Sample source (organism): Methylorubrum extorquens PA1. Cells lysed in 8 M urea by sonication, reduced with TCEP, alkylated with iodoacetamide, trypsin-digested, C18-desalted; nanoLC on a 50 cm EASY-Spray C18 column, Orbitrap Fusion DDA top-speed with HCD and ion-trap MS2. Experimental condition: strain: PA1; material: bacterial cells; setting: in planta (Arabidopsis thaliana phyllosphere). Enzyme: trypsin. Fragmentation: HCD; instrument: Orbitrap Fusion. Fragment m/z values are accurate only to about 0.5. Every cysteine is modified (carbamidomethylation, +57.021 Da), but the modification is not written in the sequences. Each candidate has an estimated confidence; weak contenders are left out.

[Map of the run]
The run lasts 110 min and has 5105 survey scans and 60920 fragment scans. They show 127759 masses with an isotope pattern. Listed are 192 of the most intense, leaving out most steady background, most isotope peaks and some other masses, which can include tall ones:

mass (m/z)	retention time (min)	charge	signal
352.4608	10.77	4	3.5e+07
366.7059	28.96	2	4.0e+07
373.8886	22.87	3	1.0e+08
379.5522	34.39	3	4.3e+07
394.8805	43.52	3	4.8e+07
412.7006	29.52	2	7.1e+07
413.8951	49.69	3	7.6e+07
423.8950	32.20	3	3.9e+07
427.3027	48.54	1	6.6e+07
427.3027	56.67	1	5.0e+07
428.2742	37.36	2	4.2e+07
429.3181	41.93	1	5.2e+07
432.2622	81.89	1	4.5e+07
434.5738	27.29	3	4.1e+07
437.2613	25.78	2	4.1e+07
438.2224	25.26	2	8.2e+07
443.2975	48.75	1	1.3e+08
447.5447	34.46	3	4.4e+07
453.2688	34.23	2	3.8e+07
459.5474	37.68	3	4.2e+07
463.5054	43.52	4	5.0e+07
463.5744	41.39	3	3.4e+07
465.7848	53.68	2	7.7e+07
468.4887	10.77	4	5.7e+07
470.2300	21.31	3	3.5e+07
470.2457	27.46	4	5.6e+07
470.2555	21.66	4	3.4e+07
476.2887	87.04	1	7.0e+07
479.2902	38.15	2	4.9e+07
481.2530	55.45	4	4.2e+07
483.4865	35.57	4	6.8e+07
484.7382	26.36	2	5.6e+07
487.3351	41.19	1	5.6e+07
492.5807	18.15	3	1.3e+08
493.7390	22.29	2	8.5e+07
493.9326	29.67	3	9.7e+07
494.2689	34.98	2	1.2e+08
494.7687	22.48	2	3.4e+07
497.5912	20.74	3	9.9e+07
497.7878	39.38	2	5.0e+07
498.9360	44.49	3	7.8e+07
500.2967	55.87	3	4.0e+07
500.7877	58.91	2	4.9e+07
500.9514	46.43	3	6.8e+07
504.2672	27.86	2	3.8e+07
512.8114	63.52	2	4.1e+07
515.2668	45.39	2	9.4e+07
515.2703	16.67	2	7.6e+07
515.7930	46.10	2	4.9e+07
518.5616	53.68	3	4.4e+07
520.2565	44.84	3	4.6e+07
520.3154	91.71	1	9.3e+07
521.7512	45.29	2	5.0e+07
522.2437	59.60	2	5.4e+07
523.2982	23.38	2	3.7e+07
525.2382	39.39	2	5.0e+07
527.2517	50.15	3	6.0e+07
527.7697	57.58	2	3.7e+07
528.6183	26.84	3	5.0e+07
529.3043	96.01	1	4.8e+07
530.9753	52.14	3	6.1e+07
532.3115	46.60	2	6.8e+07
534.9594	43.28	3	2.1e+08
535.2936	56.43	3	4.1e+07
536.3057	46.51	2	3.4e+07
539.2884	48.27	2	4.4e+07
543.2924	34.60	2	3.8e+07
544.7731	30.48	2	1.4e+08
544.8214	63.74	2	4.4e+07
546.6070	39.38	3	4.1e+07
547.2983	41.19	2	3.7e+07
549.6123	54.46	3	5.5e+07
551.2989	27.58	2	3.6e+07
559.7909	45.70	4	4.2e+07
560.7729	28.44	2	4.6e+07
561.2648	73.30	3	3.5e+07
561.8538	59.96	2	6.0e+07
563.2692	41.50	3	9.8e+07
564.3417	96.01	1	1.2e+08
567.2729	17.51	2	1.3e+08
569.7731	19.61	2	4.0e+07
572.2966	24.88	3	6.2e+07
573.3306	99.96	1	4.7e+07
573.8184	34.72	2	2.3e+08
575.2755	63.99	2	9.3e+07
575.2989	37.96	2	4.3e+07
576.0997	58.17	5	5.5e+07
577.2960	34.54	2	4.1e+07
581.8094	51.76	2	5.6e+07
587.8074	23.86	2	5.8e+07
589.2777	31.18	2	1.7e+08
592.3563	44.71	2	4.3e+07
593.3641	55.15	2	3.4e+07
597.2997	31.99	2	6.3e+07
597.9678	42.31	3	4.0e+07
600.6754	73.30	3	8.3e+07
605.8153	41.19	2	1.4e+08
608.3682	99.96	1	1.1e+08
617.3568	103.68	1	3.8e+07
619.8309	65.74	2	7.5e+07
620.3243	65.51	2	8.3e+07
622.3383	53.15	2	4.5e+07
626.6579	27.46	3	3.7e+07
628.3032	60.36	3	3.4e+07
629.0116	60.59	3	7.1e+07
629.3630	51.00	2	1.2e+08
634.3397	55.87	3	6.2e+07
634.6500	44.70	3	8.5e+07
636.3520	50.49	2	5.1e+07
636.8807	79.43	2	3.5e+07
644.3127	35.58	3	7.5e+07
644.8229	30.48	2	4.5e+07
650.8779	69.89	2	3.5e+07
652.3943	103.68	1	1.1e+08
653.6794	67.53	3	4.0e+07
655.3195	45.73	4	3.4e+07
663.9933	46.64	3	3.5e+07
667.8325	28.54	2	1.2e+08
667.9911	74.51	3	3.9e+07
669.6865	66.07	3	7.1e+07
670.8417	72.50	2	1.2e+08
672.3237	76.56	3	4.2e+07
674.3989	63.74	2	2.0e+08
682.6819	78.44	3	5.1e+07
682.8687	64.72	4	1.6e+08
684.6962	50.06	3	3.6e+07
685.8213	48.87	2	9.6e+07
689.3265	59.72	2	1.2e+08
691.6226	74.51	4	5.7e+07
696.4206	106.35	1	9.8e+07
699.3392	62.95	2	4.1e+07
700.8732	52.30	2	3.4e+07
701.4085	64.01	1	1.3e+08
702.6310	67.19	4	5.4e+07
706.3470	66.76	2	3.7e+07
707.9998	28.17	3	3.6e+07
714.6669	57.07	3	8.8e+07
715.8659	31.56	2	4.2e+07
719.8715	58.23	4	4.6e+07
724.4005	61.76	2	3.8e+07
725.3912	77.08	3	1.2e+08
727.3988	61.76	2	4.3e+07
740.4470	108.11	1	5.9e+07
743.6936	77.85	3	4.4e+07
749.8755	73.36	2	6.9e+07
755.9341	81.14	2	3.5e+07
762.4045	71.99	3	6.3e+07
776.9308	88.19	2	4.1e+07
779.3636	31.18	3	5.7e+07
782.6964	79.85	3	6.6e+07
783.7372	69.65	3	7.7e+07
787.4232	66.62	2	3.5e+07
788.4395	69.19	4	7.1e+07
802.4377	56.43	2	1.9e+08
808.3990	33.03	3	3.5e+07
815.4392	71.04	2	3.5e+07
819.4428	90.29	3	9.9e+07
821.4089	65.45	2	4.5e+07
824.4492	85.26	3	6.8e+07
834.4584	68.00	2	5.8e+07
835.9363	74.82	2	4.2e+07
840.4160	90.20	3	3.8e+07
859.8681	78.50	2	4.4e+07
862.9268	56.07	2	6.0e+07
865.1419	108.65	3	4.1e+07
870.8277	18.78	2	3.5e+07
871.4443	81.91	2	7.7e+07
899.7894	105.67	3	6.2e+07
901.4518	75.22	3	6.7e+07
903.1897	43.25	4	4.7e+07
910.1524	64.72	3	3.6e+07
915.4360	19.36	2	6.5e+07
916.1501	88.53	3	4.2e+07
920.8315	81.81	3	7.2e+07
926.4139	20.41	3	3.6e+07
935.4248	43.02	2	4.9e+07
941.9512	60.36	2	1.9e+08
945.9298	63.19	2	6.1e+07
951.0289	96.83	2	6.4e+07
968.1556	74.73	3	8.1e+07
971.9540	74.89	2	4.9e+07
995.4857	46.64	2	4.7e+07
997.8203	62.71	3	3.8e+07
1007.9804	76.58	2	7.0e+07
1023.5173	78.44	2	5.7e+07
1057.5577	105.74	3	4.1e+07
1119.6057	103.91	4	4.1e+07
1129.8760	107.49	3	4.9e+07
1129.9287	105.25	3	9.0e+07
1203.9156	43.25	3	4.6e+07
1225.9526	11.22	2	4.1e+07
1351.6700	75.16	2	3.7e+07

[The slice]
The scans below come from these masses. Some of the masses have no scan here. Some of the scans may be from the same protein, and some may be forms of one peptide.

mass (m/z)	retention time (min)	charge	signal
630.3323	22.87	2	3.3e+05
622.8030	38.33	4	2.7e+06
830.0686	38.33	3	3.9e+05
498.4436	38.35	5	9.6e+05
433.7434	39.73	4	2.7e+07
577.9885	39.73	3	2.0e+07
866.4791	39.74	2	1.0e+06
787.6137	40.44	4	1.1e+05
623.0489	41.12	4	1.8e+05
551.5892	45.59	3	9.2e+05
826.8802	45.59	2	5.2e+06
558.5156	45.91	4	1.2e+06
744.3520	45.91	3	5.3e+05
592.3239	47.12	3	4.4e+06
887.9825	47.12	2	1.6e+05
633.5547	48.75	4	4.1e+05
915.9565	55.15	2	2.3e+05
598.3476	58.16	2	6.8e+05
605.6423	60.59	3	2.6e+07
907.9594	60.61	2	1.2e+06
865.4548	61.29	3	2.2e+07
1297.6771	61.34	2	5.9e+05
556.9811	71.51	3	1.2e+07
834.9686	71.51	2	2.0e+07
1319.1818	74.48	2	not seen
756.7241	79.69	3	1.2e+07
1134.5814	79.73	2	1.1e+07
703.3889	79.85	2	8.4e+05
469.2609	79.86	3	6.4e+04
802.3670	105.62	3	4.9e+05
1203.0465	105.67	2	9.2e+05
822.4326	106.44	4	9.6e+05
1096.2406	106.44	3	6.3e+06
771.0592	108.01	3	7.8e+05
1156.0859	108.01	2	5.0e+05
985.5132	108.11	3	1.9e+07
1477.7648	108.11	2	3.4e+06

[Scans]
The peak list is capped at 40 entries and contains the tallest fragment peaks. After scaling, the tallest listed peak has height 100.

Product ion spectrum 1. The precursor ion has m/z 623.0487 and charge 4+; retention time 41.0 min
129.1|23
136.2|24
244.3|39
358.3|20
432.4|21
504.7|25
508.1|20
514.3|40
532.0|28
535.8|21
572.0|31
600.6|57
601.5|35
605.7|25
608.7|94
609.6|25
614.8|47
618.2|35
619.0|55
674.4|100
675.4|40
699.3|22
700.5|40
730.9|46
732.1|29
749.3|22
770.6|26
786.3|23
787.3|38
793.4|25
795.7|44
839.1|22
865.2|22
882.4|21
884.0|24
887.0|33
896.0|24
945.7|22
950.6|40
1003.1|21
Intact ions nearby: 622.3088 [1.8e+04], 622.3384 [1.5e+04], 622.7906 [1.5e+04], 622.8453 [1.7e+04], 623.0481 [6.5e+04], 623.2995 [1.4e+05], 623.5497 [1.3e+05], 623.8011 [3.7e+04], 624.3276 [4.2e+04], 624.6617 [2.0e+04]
Peptide candidates:
#1 TREGN(deam)DLYHEMIESNVNKNPK (0.75)
Source protein: ATP synthase subunit beta (atpD, A0A1S1P256, Methylorubrum extorquens), if the peptide is right
Assignments:
129.1 → y1-H2O+
136.2 → immonium Y
244.3 → y2+
358.3 → y3+
514.3 → y13+++
572.0 → y10++
600.6 → y5+
608.7 → b10++
619.0 → p-H2O++++
674.4 → b6+ or b11++
730.9 → b12++
770.6 → y13++
795.7 → b13++
839.1 → b14++
887.0 → b15-H2O++
896.0 → b15++
945.7 → b16++
950.6 → b8+

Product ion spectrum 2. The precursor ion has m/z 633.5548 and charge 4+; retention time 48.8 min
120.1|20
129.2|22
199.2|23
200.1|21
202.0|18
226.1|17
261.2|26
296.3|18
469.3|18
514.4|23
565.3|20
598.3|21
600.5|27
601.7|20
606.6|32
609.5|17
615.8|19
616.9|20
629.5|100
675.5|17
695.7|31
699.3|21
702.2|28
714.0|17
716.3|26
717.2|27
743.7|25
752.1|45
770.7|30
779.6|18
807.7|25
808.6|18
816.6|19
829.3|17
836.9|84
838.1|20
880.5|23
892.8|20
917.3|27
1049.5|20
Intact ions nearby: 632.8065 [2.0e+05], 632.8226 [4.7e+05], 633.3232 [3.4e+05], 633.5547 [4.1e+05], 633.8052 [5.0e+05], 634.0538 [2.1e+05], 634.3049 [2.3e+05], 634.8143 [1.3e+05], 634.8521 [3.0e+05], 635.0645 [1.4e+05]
Peptide candidates:
#1 (carb)-TREGNDLYHEMIESNVNKNPK (0.80)
Source protein: ATP synthase subunit beta (atpD, A0A1S1P256, Methylorubrum extorquens), if the peptide is right
Assignments:
129.2 → y1-H2O+
469.3 → b4-H2O+ or y4-NH3+
514.4 → y13+++
565.3 → b9++
600.5 → y5+
695.7 → b11++
699.3 → y6+ or b6-NH3+
702.2 → y12++
716.3 → b6+
752.1 → b12++
770.7 → y13++
816.6 → b13++
829.3 → b7+
917.3 → b15++

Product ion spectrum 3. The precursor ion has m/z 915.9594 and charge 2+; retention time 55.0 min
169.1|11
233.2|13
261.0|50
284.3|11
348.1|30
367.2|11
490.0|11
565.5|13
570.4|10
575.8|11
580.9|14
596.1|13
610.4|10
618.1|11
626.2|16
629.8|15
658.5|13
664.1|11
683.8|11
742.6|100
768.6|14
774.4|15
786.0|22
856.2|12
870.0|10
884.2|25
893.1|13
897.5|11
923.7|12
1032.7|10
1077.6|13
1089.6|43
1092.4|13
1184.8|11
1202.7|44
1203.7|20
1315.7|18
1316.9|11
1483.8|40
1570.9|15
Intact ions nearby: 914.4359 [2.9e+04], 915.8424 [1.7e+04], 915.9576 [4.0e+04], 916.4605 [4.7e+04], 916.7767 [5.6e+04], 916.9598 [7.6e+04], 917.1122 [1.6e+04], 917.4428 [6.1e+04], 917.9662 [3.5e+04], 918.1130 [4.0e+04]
Peptide candidates:
#1 M(ox)LSPAILGEEHYEVAR (0.90)
Source protein: ATP synthase subunit beta (atpD, A0A1S1P256, Methylorubrum extorquens)
Assignments:
233.2 → a2+
261.0 → b2+
348.1 → b3+
658.5 → y11++
742.6 → b7+ or y13++
774.4 → y6+
786.0 → y14++
1032.7 → y8+
1089.6 → y9+
1202.7 → y10+
1203.7 → y10+ iso1
1315.7 → y11+
1316.9 → y11+ iso1
1483.8 → y13+
1570.9 → y14+

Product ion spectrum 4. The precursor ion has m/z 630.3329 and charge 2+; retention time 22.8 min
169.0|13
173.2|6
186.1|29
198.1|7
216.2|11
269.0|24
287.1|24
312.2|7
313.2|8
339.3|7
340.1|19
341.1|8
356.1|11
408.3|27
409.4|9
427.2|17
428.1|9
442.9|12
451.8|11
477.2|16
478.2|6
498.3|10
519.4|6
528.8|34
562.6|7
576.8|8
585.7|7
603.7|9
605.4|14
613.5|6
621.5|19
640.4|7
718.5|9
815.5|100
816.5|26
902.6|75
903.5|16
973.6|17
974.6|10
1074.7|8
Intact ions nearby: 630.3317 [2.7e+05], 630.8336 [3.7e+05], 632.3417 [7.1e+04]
Peptide candidates:
#1 ANTASPLQTTGAK (0.99)
Source protein: ATP synthase subunit beta (atpD, A0A1S1P256, Methylorubrum extorquens)
Assignments:
169.0 → b2-NH3+
186.1 → b2+
269.0 → b3-H2O+
287.1 → b3+
340.1 → b4-H2O+
408.3 → y8++
427.2 → b5-H2O+
451.8 → y9++
477.2 → y5+
478.2 → y5+ iso1
528.8 → y11-H2O++
605.4 → y6+
621.5 → p-H2O++
718.5 → y7+
815.5 → y8+
816.5 → y8+ iso1
902.6 → y9+
903.5 → y9+ iso1
973.6 → y10+
974.6 → y10+ iso1
1074.7 → y11+

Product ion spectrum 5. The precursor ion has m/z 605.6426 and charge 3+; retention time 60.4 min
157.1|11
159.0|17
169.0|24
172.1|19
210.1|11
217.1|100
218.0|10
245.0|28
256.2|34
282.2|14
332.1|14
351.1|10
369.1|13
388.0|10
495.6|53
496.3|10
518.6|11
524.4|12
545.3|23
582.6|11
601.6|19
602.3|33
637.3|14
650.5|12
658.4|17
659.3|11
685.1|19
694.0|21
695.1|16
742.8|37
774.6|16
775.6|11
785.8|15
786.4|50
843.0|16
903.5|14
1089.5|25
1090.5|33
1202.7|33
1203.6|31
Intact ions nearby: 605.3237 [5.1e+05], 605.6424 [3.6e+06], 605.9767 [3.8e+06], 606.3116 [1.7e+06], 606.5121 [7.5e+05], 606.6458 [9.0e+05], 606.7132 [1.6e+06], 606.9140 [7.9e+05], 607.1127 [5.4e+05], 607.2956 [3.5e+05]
Relative to scan 3, the neutral mass is about 16.00 Da lighter. The peaks in common include scan 3's y6+, y9+, y10+ and y11++. Moved by the same mass: scan 3's b2+ to 245.0, b3+ to 332.1.
Peptide candidates:
#1 MLSPAILGEEHYEVAR (0.99)
Source protein: ATP synthase subunit beta (atpD, A0A1S1P256, Methylorubrum extorquens)
Assignments:
157.1 → y1-H2O+
217.1 → a2+
245.0 → b2+
332.1 → b3+
388.0 → y6++
495.6 → y13+++
524.4 → y14+++
545.3 → y9++
601.6 → y10++
637.3 → y5+
658.4 → y11++
685.1 → y12-H2O++
694.0 → y12++
742.8 → y13++
774.6 → y6+
785.8 → b14++ or y14++
903.5 → y7+
1089.5 → y9+
1202.7 → y10+
1203.6 → y10+ iso1

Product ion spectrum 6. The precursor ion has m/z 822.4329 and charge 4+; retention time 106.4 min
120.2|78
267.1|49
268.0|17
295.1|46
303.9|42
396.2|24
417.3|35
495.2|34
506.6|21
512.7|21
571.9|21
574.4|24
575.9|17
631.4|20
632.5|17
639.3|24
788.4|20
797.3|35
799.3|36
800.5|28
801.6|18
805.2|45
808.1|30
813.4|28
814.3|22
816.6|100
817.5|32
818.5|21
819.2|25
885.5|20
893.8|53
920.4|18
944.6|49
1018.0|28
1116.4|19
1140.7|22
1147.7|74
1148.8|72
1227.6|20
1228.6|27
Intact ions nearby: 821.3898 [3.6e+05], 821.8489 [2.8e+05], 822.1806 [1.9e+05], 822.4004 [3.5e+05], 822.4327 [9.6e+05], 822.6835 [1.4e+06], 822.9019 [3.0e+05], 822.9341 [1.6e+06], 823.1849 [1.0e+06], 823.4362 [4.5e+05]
Peptide candidates:
#1 FFSQPFSVAEIFTGSPGIQVPLEDTIKGFK (0.60)
Source protein: ATP synthase subunit beta (atpD, A0A1S1P256, Methylorubrum extorquens), if the peptide is right
Assignments:
120.2 → immonium F
267.1 → a2+
295.1 → b2+
506.6 → b9++
574.4 → y5-H2O+ or y10++
816.6 → y23+++
893.8 → y17++
920.4 → y8-NH3+
1018.0 → y19++
1140.7 → b10+
1147.7 → y10+
1228.6 → y11-H2O+

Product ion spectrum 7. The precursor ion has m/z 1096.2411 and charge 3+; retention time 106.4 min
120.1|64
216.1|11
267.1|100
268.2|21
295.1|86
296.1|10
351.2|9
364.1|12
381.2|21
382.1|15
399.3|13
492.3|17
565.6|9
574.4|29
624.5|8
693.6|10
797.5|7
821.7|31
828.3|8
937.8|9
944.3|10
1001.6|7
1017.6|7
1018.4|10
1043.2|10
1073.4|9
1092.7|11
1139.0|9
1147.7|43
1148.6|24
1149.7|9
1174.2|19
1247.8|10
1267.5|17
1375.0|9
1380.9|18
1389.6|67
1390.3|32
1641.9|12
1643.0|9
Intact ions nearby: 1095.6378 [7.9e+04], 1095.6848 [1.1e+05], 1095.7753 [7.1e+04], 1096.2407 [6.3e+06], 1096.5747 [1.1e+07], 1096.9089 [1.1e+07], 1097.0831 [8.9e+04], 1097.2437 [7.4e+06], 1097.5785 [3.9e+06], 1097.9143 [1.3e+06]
Peptide candidates:
#1 FFSQPFSVAEIFTGSPGIQVPLEDTIKGFK (0.90)
Source protein: ATP synthase subunit beta (atpD, A0A1S1P256, Methylorubrum extorquens)
Assignments:
120.1 → immonium F
267.1 → a2+
295.1 → b2+
351.2 → y3+
364.1 → b3-H2O+
492.3 → b4-H2O+
574.4 → y10++ or y5-H2O+
693.6 → y6+
821.7 → y15++
944.3 → y18++
1017.6 → y19++
1139.0 → y21++
1147.7 → y10+
1148.6 → y10+ iso1
1174.2 → y22++
1267.5 → y24++
1375.0 → y12+
1389.6 → y26++
1641.9 → y15+
1643.0 → y15+ iso1

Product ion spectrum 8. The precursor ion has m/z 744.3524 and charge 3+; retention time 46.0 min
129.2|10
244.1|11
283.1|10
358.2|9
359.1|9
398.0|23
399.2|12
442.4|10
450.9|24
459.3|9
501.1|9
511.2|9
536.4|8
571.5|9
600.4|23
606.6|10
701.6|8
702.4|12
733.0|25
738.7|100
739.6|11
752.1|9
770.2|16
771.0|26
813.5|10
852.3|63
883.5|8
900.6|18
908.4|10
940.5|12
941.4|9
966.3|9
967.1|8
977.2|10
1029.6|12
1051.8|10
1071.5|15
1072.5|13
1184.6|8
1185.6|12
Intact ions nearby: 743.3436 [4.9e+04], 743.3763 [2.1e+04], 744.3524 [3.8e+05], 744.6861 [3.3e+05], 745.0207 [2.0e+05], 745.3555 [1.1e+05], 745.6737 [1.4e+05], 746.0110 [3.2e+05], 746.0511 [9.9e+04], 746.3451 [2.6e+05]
Peptide candidates:
#1 EGNDLYHEMIESNVNKNPK (0.99)
Source protein: ATP synthase subunit beta (atpD, A0A1S1P256, Methylorubrum extorquens)
Assignments:
129.2 → y1-H2O+
244.1 → y2+ or y4++
283.1 → b3-H2O+
358.2 → y3+
450.9 → y8++
511.2 → b5-H2O+
536.4 → b9-H2O++
600.4 → y5+
702.4 → y12++
738.7 → p-H2O+++
813.5 → y7+
852.3 → y14++
883.5 → y8-NH3+
900.6 → y8+
908.4 → y15++
940.5 → b8-H2O+
941.4 → b8-H2O+ iso1
966.3 → y16++
1029.6 → y9+
1051.8 → y18++
1071.5 → b9-H2O+
1072.5 → b9-H2O+ iso1
1184.6 → b10-H2O+
1185.6 → b10-NH3+

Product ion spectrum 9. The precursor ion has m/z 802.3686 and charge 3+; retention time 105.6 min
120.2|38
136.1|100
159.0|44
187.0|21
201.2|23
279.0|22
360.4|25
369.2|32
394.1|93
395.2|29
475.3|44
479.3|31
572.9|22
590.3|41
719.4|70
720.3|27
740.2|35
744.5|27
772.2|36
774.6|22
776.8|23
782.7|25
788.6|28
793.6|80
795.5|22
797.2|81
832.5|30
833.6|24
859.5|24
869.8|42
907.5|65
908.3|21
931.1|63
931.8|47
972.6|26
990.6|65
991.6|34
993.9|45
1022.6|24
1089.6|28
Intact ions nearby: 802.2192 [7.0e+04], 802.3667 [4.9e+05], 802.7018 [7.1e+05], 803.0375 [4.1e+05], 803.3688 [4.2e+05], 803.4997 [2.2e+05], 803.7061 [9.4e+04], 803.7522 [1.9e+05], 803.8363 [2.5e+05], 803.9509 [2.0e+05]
Peptide candidates:
#1 YDDLPEAAFYMVGTIEDAQEK (0.90)
Source protein: ATP synthase subunit beta (atpD, A0A1S1P256, Methylorubrum extorquens)
Assignments:
120.2 → immonium F
136.1 → immonium Y
360.4 → y6++
394.1 → b3+
395.2 → b3+ iso1
475.3 → y4+
590.3 → y5+
719.4 → y6+
720.3 → y6+ iso1
832.5 → y7+
972.6 → y9-H2O+
990.6 → y9+
991.6 → y9+ iso1
1022.6 → b9+
1089.6 → y10+

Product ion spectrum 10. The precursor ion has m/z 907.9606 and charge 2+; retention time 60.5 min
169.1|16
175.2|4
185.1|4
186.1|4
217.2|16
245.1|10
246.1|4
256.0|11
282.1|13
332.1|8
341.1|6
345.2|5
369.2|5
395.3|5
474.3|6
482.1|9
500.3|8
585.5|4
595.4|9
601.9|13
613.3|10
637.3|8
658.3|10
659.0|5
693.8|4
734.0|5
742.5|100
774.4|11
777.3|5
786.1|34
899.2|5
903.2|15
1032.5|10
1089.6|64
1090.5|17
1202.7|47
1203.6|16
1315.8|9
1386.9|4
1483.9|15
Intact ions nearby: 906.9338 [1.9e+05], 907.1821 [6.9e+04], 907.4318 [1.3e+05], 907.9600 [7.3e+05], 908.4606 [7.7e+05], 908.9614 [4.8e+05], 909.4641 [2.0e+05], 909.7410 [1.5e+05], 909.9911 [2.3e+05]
Same neutral mass as scan 5, at another charge and at about the same time. The peaks in common include that scan's y5+, y6+, y9+, y10+, y10++, y11++, y12++ and y13++.
Peptide candidates:
#1 MLSPAILGEEHYEVAR (0.99)
Source protein: ATP synthase subunit beta (atpD, A0A1S1P256, Methylorubrum extorquens)
Assignments:
175.2 → y1+
217.2 → a2+
245.1 → b2+
332.1 → b3+
345.2 → y3+
474.3 → y4+
500.3 → b5+
585.5 → a6+
595.4 → b6-H2O+
601.9 → y10++
613.3 → b6+
637.3 → y5+
658.3 → y11++
693.8 → y12++
742.5 → y13++
774.4 → y6+
786.1 → y14++
899.2 → p-H2O++
1032.5 → y8+
1089.6 → y9+
1090.5 → y9+ iso1
1202.7 → y10+
1203.6 → y10+ iso1
1315.8 → y11+
1386.9 → y12+
1483.9 → y13+

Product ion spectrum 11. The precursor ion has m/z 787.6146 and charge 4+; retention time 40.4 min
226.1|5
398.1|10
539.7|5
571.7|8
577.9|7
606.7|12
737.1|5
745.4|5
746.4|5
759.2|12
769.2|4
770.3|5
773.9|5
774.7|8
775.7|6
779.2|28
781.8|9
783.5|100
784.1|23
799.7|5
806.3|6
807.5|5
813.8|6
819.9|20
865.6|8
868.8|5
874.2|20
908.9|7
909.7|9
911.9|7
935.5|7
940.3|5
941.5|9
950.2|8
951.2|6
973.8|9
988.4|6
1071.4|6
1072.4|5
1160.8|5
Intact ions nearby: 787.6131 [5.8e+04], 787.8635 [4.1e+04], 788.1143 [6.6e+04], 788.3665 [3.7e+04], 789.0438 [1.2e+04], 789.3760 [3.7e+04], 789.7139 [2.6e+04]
Peptide candidates:
#1 EGNDLYHEMIESNVNKNPKENGGSAEGSK (0.99)
Source protein: ATP synthase subunit beta (atpD, A0A1S1P256, Methylorubrum extorquens)
Assignments:
398.1 → b4-H2O+
606.7 → y18+++
759.2 → y15++
773.9 → y22+++
781.8 → b20+++
783.5 → p-H2O++++
806.3 → y9+
819.9 → y23+++ or b21+++
865.6 → y17++
874.2 → y24+++
908.9 → y18++
935.5 → y10+
940.3 → b8-H2O+
941.5 → b8-NH3+
973.8 → y19++
1071.4 → b9-H2O+

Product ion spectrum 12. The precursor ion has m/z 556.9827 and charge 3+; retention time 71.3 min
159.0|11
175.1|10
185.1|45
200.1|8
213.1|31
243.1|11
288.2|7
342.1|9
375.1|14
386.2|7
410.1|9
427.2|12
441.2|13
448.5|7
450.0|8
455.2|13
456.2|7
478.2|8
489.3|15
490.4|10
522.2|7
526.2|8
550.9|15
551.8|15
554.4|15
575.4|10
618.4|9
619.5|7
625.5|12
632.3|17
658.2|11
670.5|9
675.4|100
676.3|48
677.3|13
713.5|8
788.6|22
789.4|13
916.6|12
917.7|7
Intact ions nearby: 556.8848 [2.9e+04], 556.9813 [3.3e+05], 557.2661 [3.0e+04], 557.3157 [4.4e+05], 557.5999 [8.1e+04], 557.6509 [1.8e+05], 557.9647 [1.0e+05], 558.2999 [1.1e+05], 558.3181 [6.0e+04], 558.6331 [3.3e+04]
Peptide candidates:
#1 LVLEVAQQLGENTVR (0.99)
Source protein: ATP synthase subunit beta (atpD, A0A1S1P256, Methylorubrum extorquens)
Assignments:
175.1 → y1+
185.1 → a2+
213.1 → b2+
375.1 → y3+
441.2 → b8++
455.2 → b4+
489.3 → y4+
554.4 → b5+
618.4 → y5+
625.5 → b6+
658.2 → y6-NH3+
675.4 → y6+
676.3 → y6+ iso1
788.6 → y7+
789.4 → y7+ iso1
916.6 → y8+
917.7 → y8+ iso1

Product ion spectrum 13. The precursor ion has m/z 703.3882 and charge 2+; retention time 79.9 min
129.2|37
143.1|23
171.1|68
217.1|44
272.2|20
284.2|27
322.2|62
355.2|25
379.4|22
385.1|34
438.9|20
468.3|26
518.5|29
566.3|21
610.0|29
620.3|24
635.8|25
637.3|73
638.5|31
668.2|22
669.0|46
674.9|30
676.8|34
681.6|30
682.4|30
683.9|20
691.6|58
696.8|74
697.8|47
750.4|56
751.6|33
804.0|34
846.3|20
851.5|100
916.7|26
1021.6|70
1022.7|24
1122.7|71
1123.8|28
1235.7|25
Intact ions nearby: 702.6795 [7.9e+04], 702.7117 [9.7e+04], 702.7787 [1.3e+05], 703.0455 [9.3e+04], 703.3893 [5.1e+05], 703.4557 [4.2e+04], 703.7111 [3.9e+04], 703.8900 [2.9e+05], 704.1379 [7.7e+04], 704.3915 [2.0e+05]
Peptide candidates:
#1 VALTGLTIAEDFR (0.99)
Source protein: ATP synthase subunit beta (atpD, A0A1S1P256, Methylorubrum extorquens)
Assignments:
143.1 → a2+
171.1 → b2+
284.2 → b3+
322.2 → y2+
566.3 → y4+
620.3 → y5-NH3+
637.3 → y5+
638.5 → y5+ iso1
750.4 → y6+
751.6 → y6+ iso1
851.5 → y7+
1021.6 → y9+
1022.7 → y9+ iso1
1122.7 → y10+
1123.8 → y10+ iso1
1235.7 → y11+

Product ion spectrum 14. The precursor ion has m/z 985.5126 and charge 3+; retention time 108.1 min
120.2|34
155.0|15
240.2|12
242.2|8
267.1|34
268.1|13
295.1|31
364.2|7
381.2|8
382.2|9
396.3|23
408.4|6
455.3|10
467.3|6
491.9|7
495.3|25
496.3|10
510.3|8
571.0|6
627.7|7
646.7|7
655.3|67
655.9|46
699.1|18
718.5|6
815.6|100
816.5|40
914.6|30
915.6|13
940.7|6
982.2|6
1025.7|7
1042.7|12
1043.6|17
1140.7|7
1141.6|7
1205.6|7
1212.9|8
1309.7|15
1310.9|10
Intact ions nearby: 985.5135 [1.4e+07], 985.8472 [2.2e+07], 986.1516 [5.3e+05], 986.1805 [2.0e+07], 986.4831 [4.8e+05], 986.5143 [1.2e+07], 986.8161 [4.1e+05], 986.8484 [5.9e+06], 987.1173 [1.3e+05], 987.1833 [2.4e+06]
Against scan 7, the neutral mass is about 332.19 Da lighter. Recurring here: scan 7's b2+. Moved by the same mass, divided by the ion's charge: scan 7's y10+ to 815.6 (y7+ here), y12+ to 1042.7 (y9+ here), y15+ to 1309.7 (y12+ here), y15++ to 655.3 (y12++ here).
Peptide candidates:
#1 FFSQPFSVAEIFTGSPGIQVPLEDTIK (0.90)
Source protein: ATP synthase subunit beta (atpD, A0A1S1P256, Methylorubrum extorquens)
Assignments:
120.2 → immonium F
242.2 → y2-H2O+
267.1 → a2+
295.1 → b2+
364.2 → b3-H2O+
382.2 → b3+
408.4 → y7++
510.3 → b4+
571.0 → b10++
655.3 → y12++
699.1 → y13++
815.6 → y7+
816.5 → y7+ iso1
914.6 → y8+
915.6 → y8+ iso1
940.7 → b8+
1025.7 → y9-NH3+
1042.7 → y9+
1140.7 → b10+
1212.9 → y11+
1309.7 → y12+
1310.9 → y12+ iso1

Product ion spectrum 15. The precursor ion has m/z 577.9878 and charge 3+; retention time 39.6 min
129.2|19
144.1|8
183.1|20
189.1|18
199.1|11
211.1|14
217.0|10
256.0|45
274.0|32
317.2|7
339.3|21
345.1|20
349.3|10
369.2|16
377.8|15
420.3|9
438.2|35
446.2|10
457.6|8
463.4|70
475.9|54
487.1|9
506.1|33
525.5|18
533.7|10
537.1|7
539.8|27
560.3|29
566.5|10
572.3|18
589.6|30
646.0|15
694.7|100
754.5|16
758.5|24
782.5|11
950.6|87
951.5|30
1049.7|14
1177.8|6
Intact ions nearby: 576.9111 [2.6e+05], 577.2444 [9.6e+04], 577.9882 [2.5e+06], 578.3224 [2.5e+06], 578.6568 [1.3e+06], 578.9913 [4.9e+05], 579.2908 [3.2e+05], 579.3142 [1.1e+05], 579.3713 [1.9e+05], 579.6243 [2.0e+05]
Peptide candidates:
#1 DTGAPIKVPVGHNTLGR (0.99)
Source protein: ATP synthase subunit beta (atpD, A0A1S1P256, Methylorubrum extorquens)
Assignments:
189.1 → a2+
199.1 → b2-H2O+
217.0 → b2+
256.0 → b3-H2O+
274.0 → b3+
317.2 → a4+
345.1 → y3+ or b4+
349.3 → y6++
377.8 → y7++
446.2 → y4+
463.4 → y13+++ or b14+++
475.9 → y9++
487.1 → y14+++
506.1 → y15+++
525.5 → y10++
537.1 → b6-H2O+
539.8 → y16+++
560.3 → y5+
572.3 → p-H2O+++
589.6 → y11++
646.0 → y12++
694.7 → y13++ or b14++
754.5 → y7+
758.5 → y15++
782.5 → b8+
950.6 → y9+
951.5 → y9+ iso1
1049.7 → y10+
1177.8 → y11+

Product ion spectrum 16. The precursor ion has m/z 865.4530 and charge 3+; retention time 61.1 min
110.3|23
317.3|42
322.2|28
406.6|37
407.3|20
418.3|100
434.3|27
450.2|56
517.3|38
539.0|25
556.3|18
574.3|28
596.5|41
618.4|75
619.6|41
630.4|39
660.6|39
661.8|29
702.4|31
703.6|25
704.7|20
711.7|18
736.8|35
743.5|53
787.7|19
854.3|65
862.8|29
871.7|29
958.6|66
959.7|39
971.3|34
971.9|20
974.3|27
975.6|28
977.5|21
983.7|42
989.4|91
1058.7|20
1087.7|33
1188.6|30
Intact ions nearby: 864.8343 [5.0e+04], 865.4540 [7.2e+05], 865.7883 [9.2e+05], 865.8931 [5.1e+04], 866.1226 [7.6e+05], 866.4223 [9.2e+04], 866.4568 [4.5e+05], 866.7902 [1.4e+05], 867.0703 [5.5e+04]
Peptide candidates:
#1 AIHQPAPPYTDQSTESQILVTGIK (0.99)
Source protein: ATP synthase subunit beta (atpD, A0A1S1P256, Methylorubrum extorquens)
Assignments:
317.3 → y3+
322.2 → b3+
418.3 → y4+
450.2 → b4+
517.3 → y5+
539.0 → b10++
596.5 → b11++
618.4 → b6+
630.4 → y6+
660.6 → b12++
702.4 → y13++
743.5 → y7+
862.8 → b16++
871.7 → y8+
958.6 → y9+
959.7 → y9+ iso1
974.3 → b18-H2O++
975.6 → b9+
989.4 → y18++
1087.7 → y10+
1188.6 → y11+

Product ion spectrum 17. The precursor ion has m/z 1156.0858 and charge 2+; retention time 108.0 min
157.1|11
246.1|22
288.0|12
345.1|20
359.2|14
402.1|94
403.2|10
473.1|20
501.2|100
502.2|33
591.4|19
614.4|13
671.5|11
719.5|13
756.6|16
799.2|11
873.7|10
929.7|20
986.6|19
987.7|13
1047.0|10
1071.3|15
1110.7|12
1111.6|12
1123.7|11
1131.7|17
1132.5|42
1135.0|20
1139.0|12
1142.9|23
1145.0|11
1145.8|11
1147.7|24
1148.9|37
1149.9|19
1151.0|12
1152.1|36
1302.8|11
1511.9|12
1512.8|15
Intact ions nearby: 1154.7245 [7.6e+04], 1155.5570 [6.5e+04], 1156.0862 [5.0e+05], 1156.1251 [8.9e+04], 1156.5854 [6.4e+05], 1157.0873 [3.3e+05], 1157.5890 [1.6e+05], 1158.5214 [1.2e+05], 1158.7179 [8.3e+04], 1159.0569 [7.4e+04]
Peptide candidates:
#1 (carb)-IMNVIGEPIDEAGPIQSDTLR (0.90)
Source protein: ATP synthase subunit beta (atpD, A0A1S1P256, Methylorubrum extorquens)
Assignments:
157.1 → b1+
402.1 → b3+
403.2 → b3+ iso1
501.2 → b4+
502.2 → b4+ iso1
591.4 → y5+
614.4 → b5+
671.5 → b6+
719.5 → y6+
756.6 → y14++
929.7 → y8+
986.6 → y9+
987.7 → y9+ iso1
1511.9 → y14+

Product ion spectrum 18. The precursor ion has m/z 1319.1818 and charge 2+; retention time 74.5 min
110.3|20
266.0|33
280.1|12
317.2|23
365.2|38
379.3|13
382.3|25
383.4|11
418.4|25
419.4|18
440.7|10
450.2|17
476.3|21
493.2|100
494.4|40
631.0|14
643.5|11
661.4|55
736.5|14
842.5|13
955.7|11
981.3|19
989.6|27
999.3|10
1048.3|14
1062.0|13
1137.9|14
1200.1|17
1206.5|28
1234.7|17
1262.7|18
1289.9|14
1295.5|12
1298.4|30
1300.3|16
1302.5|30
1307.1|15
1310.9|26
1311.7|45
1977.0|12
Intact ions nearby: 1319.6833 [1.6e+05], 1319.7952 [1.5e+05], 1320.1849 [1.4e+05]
Peptide candidates:
#1 (carb)-AIHQPAPPYTDQSTESQILVTGIK (0.40)
Source protein: ATP synthase subunit beta (atpD, A0A1S1P256, Methylorubrum extorquens), if the peptide is right
Assignments:
110.3 → immonium H
317.2 → y3+
365.2 → b3+
418.4 → y4+
476.3 → b4-NH3+
493.2 → b4+
494.4 → b4+ iso1
643.5 → b6-H2O+
661.4 → b6+
1234.7 → b11+
1977.0 → y18+

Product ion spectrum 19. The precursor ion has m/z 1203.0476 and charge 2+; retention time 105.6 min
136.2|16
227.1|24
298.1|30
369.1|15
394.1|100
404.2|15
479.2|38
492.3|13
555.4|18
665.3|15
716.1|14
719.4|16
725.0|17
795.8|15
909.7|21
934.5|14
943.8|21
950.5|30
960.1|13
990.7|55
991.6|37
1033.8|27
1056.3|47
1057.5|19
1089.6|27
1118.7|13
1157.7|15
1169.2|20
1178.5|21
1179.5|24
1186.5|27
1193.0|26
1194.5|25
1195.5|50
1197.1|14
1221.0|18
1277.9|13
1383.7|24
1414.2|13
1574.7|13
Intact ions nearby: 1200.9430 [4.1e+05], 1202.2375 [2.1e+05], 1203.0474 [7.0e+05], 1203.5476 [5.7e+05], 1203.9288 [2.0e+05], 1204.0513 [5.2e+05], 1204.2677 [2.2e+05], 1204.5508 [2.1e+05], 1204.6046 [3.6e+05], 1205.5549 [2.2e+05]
Same neutral mass as scan 9, in a different charge state and at about the same time. The peaks in common include scan 9's b3+, y6+, y9+ and y10+.
Peptide candidates:
#1 YDDLPEAAFYMVGTIEDAQEK (0.90)
Source protein: ATP synthase subunit beta (atpD, A0A1S1P256, Methylorubrum extorquens)
Assignments:
394.1 → b3+
404.2 → y3+
479.2 → a4+
719.4 → y6+
990.7 → y9+
991.6 → y9+ iso1
1089.6 → y10+
1157.7 → a10+
1383.7 → y12+

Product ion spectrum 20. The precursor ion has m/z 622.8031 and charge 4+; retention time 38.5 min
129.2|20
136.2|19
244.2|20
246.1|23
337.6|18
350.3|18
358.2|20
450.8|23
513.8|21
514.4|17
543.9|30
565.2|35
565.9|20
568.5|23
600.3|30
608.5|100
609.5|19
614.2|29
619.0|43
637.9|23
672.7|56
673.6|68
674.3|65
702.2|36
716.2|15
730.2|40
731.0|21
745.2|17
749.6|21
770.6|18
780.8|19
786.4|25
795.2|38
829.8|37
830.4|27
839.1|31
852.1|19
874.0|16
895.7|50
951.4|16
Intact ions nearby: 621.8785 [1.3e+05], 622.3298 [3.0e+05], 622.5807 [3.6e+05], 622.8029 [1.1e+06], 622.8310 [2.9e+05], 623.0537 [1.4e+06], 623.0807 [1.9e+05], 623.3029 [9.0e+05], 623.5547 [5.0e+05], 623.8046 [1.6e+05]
Relative to scan 8, this peptide measures about 257.15 Da heavier. Recurring here: that scan's y3+, y5+, y8++, y12++ and y14++.
Peptide candidates:
#1 TREGNDLYHEMIESNVNKNPK (0.99)
Source protein: ATP synthase subunit beta (atpD, A0A1S1P256, Methylorubrum extorquens)
Assignments:
129.2 → y1-H2O+
136.2 → immonium Y
244.2 → y2+
337.6 → b6++
350.3 → y6++
358.2 → y3+
450.8 → y8++
543.9 → b9++
568.5 → y14+++
600.3 → y5+
608.5 → b10++
674.3 → b11++
702.2 → y12++
730.2 → b12++
770.6 → y13++
786.4 → b7+
795.2 → b13++
852.1 → y14++
895.7 → b15++

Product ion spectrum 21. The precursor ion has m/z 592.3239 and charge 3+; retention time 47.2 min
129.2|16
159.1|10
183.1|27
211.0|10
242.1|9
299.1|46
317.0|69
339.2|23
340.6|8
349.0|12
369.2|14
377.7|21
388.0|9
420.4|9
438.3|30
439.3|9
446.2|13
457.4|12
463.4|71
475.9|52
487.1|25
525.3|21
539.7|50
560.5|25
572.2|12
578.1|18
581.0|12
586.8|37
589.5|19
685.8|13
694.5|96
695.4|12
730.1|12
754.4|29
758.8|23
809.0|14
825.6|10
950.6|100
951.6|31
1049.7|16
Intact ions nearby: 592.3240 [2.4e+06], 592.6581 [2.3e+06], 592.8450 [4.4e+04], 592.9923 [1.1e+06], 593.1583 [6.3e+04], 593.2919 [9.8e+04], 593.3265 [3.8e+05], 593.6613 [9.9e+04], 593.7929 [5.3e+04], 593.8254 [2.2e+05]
Compared with scan 15, the neutral mass is about 43.01 Da heavier. Shared peaks include that scan's y7++, y9+, y9++, y10+, y10++, y11++, y14+++ and y15++. Moved by the same mass: scan 15's b3+ to 317.0, b8+ to 825.6.
Peptide candidates:
#1 (carb)-DTGAPIKVPVGHNTLGR (0.85)
Source protein: ATP synthase subunit beta (atpD, A0A1S1P256, Methylorubrum extorquens)
Assignments:
159.1 → b1+
242.1 → b2-H2O+
299.1 → b3-H2O+
317.0 → b3+
377.7 → y7++
388.0 → b4+
446.2 → y4+
463.4 → y13+++
475.9 → y9++
487.1 → y14+++
525.3 → y10++
539.7 → b11++ or y16+++
560.5 → y5+
586.8 → p-H2O+++
589.5 → y11++
694.5 → y13++
730.1 → y14++
754.4 → y7+
758.8 → y15++
809.0 → y16++
825.6 → b8+
950.6 → y9+
951.6 → y9+ iso1
1049.7 → y10+

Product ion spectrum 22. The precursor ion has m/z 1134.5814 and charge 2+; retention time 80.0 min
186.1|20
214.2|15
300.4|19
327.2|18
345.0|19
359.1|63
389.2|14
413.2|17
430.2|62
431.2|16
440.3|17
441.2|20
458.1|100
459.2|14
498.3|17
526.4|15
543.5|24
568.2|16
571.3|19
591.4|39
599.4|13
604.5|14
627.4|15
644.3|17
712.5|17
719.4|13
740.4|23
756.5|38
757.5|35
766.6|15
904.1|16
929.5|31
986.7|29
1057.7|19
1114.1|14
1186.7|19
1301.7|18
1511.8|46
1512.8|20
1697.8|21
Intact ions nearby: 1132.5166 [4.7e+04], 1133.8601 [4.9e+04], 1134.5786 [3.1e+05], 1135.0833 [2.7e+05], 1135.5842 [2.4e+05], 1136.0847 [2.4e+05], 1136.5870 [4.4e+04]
Compared with scan 17, this peptide measures about 43.01 Da lighter. The peaks in common include scan 17's y5+, y6+, y8+, y9+, y14+ and y14++. Moved by the same mass: that scan's b3+ to 359.1, b4+ to 458.1, b5+ to 571.3.
Peptide candidates:
#1 IMNVIGEPIDEAGPIQSDTLR (0.99)
Source protein: ATP synthase subunit beta (atpD, A0A1S1P256, Methylorubrum extorquens)
Assignments:
359.1 → b3+
389.2 → y3+
430.2 → a4+
440.3 → b4-H2O+
441.2 → b4-NH3+
458.1 → b4+
459.2 → b4+ iso1
543.5 → a5+
571.3 → b5+
591.4 → y5+
719.4 → y6+
740.4 → b7-NH3+
756.5 → y14++
929.5 → y8+
986.7 → y9+
1057.7 → y10+
1186.7 → y11+
1301.7 → y12+
1511.8 → y14+
1512.8 → y14+ iso1
1697.8 → y16+

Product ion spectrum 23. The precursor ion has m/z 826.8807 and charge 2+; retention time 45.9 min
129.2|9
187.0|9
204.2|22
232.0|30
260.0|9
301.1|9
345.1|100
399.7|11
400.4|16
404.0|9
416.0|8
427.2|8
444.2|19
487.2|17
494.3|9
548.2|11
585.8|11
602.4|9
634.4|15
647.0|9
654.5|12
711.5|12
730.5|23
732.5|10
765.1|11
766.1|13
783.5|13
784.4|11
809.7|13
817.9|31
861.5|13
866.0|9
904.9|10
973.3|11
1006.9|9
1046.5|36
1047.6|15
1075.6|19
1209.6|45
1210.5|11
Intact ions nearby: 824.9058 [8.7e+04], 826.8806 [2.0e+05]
Peptide candidates:
#1 CALVYGQMNESPGAR (0.99)
Source protein: ATP synthase subunit beta (atpD, A0A1S1P256, Methylorubrum extorquens)
Assignments:
204.2 → a2+
232.0 → b2+
345.1 → b3+
400.4 → y4+
444.2 → b4+
487.2 → y5+
711.5 → y13++
730.5 → y7+
817.9 → p-H2O++
861.5 → y8+
1046.5 → y10+
1047.6 → y10+ iso1
1209.6 → y11+
1210.5 → y11+ iso1

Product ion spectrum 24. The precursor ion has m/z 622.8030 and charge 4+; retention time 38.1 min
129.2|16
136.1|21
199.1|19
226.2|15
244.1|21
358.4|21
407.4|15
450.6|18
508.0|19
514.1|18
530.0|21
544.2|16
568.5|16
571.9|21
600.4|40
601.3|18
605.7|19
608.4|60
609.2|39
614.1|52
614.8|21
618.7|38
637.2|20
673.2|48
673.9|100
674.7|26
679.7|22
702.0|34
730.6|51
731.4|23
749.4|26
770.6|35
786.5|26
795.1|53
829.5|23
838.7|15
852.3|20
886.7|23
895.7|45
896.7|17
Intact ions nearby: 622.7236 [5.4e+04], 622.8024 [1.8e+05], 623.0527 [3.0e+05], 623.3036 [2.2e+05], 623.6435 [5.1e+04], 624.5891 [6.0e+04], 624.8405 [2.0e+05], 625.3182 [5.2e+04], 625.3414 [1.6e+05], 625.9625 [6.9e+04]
The same precursor as scan 20 and at about the same time. Shared peaks include scan 20's b15++, y2+, y3+, y5+, y12++, y13++, y14++ and y14+++.
Peptide candidates:
#1 TREGNDLYHEMIESNVNKNPK (0.99)
Source protein: ATP synthase subunit beta (atpD, A0A1S1P256, Methylorubrum extorquens)
Assignments:
129.2 → y1-H2O+
136.1 → immonium Y
226.2 → y2-H2O+
244.1 → y2+
358.4 → y3+
407.4 → y7++
514.1 → y13+++
568.5 → y14+++
571.9 → y10++
600.4 → y5+
601.3 → y5+ iso1
608.4 → b10++
637.2 → y11++
673.2 → b6+
673.9 → b11++
702.0 → y12++
730.6 → b12++
749.4 → b19+++
770.6 → y13++
786.5 → b7+
795.1 → b13++
829.5 → b14-H2O++
838.7 → b14++
852.3 → y14++
886.7 → b15-H2O++
895.7 → b15++

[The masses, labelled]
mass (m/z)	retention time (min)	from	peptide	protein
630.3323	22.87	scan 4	ANTASPLQTTGAK	atpD
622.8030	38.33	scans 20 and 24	TREGNDLYHEMIESNVNKNPK	atpD
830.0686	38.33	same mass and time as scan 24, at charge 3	TREGNDLYHEMIESNVNKNPK	atpD
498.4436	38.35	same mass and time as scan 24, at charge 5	TREGNDLYHEMIESNVNKNPK	atpD
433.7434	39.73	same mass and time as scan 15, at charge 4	DTGAPIKVPVGHNTLGR	atpD
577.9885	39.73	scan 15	DTGAPIKVPVGHNTLGR	atpD
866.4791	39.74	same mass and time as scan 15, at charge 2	DTGAPIKVPVGHNTLGR	atpD
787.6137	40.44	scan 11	EGNDLYHEMIESNVNKNPKENGGSAEGSK	atpD
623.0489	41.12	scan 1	TREGN(deam)DLYHEMIESNVNKNPK (uncertain)	atpD, if the peptide is right
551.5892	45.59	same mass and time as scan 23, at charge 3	CALVYGQMNESPGAR	atpD
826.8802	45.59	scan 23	CALVYGQMNESPGAR	atpD
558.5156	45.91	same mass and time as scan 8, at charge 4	EGNDLYHEMIESNVNKNPK	atpD
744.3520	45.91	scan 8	EGNDLYHEMIESNVNKNPK	atpD
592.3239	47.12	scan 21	(carb)-DTGAPIKVPVGHNTLGR	atpD
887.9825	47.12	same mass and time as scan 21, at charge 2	(carb)-DTGAPIKVPVGHNTLGR	atpD
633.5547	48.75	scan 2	(carb)-TREGNDLYHEMIESNVNKNPK (uncertain)	atpD, if the peptide is right
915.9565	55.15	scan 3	M(ox)LSPAILGEEHYEVAR	atpD
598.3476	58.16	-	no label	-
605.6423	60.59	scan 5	MLSPAILGEEHYEVAR	atpD
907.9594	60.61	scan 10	MLSPAILGEEHYEVAR	atpD
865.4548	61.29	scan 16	AIHQPAPPYTDQSTESQILVTGIK	atpD
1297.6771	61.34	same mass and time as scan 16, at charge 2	AIHQPAPPYTDQSTESQILVTGIK	atpD
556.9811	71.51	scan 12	LVLEVAQQLGENTVR	atpD
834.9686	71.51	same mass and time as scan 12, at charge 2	LVLEVAQQLGENTVR	atpD
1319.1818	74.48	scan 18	(carb)-AIHQPAPPYTDQSTESQILVTGIK (only a guess)	atpD, if the peptide is right
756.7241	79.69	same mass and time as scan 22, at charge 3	IMNVIGEPIDEAGPIQSDTLR	atpD
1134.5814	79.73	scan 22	IMNVIGEPIDEAGPIQSDTLR	atpD
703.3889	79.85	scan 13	VALTGLTIAEDFR	atpD
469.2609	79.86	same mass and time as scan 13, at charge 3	VALTGLTIAEDFR	atpD
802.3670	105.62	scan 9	YDDLPEAAFYMVGTIEDAQEK	atpD
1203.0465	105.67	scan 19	YDDLPEAAFYMVGTIEDAQEK	atpD
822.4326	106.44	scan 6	FFSQPFSVAEIFTGSPGIQVPLEDTIKGFK (uncertain)	atpD, if the peptide is right
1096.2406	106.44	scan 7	FFSQPFSVAEIFTGSPGIQVPLEDTIKGFK	atpD
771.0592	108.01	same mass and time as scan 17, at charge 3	(carb)-IMNVIGEPIDEAGPIQSDTLR	atpD
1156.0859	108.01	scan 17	(carb)-IMNVIGEPIDEAGPIQSDTLR	atpD
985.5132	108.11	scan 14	FFSQPFSVAEIFTGSPGIQVPLEDTIK	atpD
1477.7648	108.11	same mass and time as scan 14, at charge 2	FFSQPFSVAEIFTGSPGIQVPLEDTIK	atpD

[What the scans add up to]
- Scans 3, 4, 5, 7, 8, 9, 10, 11, 12, 13, 14, 15, 16, 17, 19, 20, 21, 22, 23 and 24: 14 peptides of ATP synthase subunit beta (atpD, A0A1S1P256, Methylorubrum extorquens). These scans cover residues 2-14, 49-63, 81-142, 194-239, 242-254, 366-381, 422-451 and 458-478 of its 485 residues. Scans 1, 2, 6 and 18 may belong here too.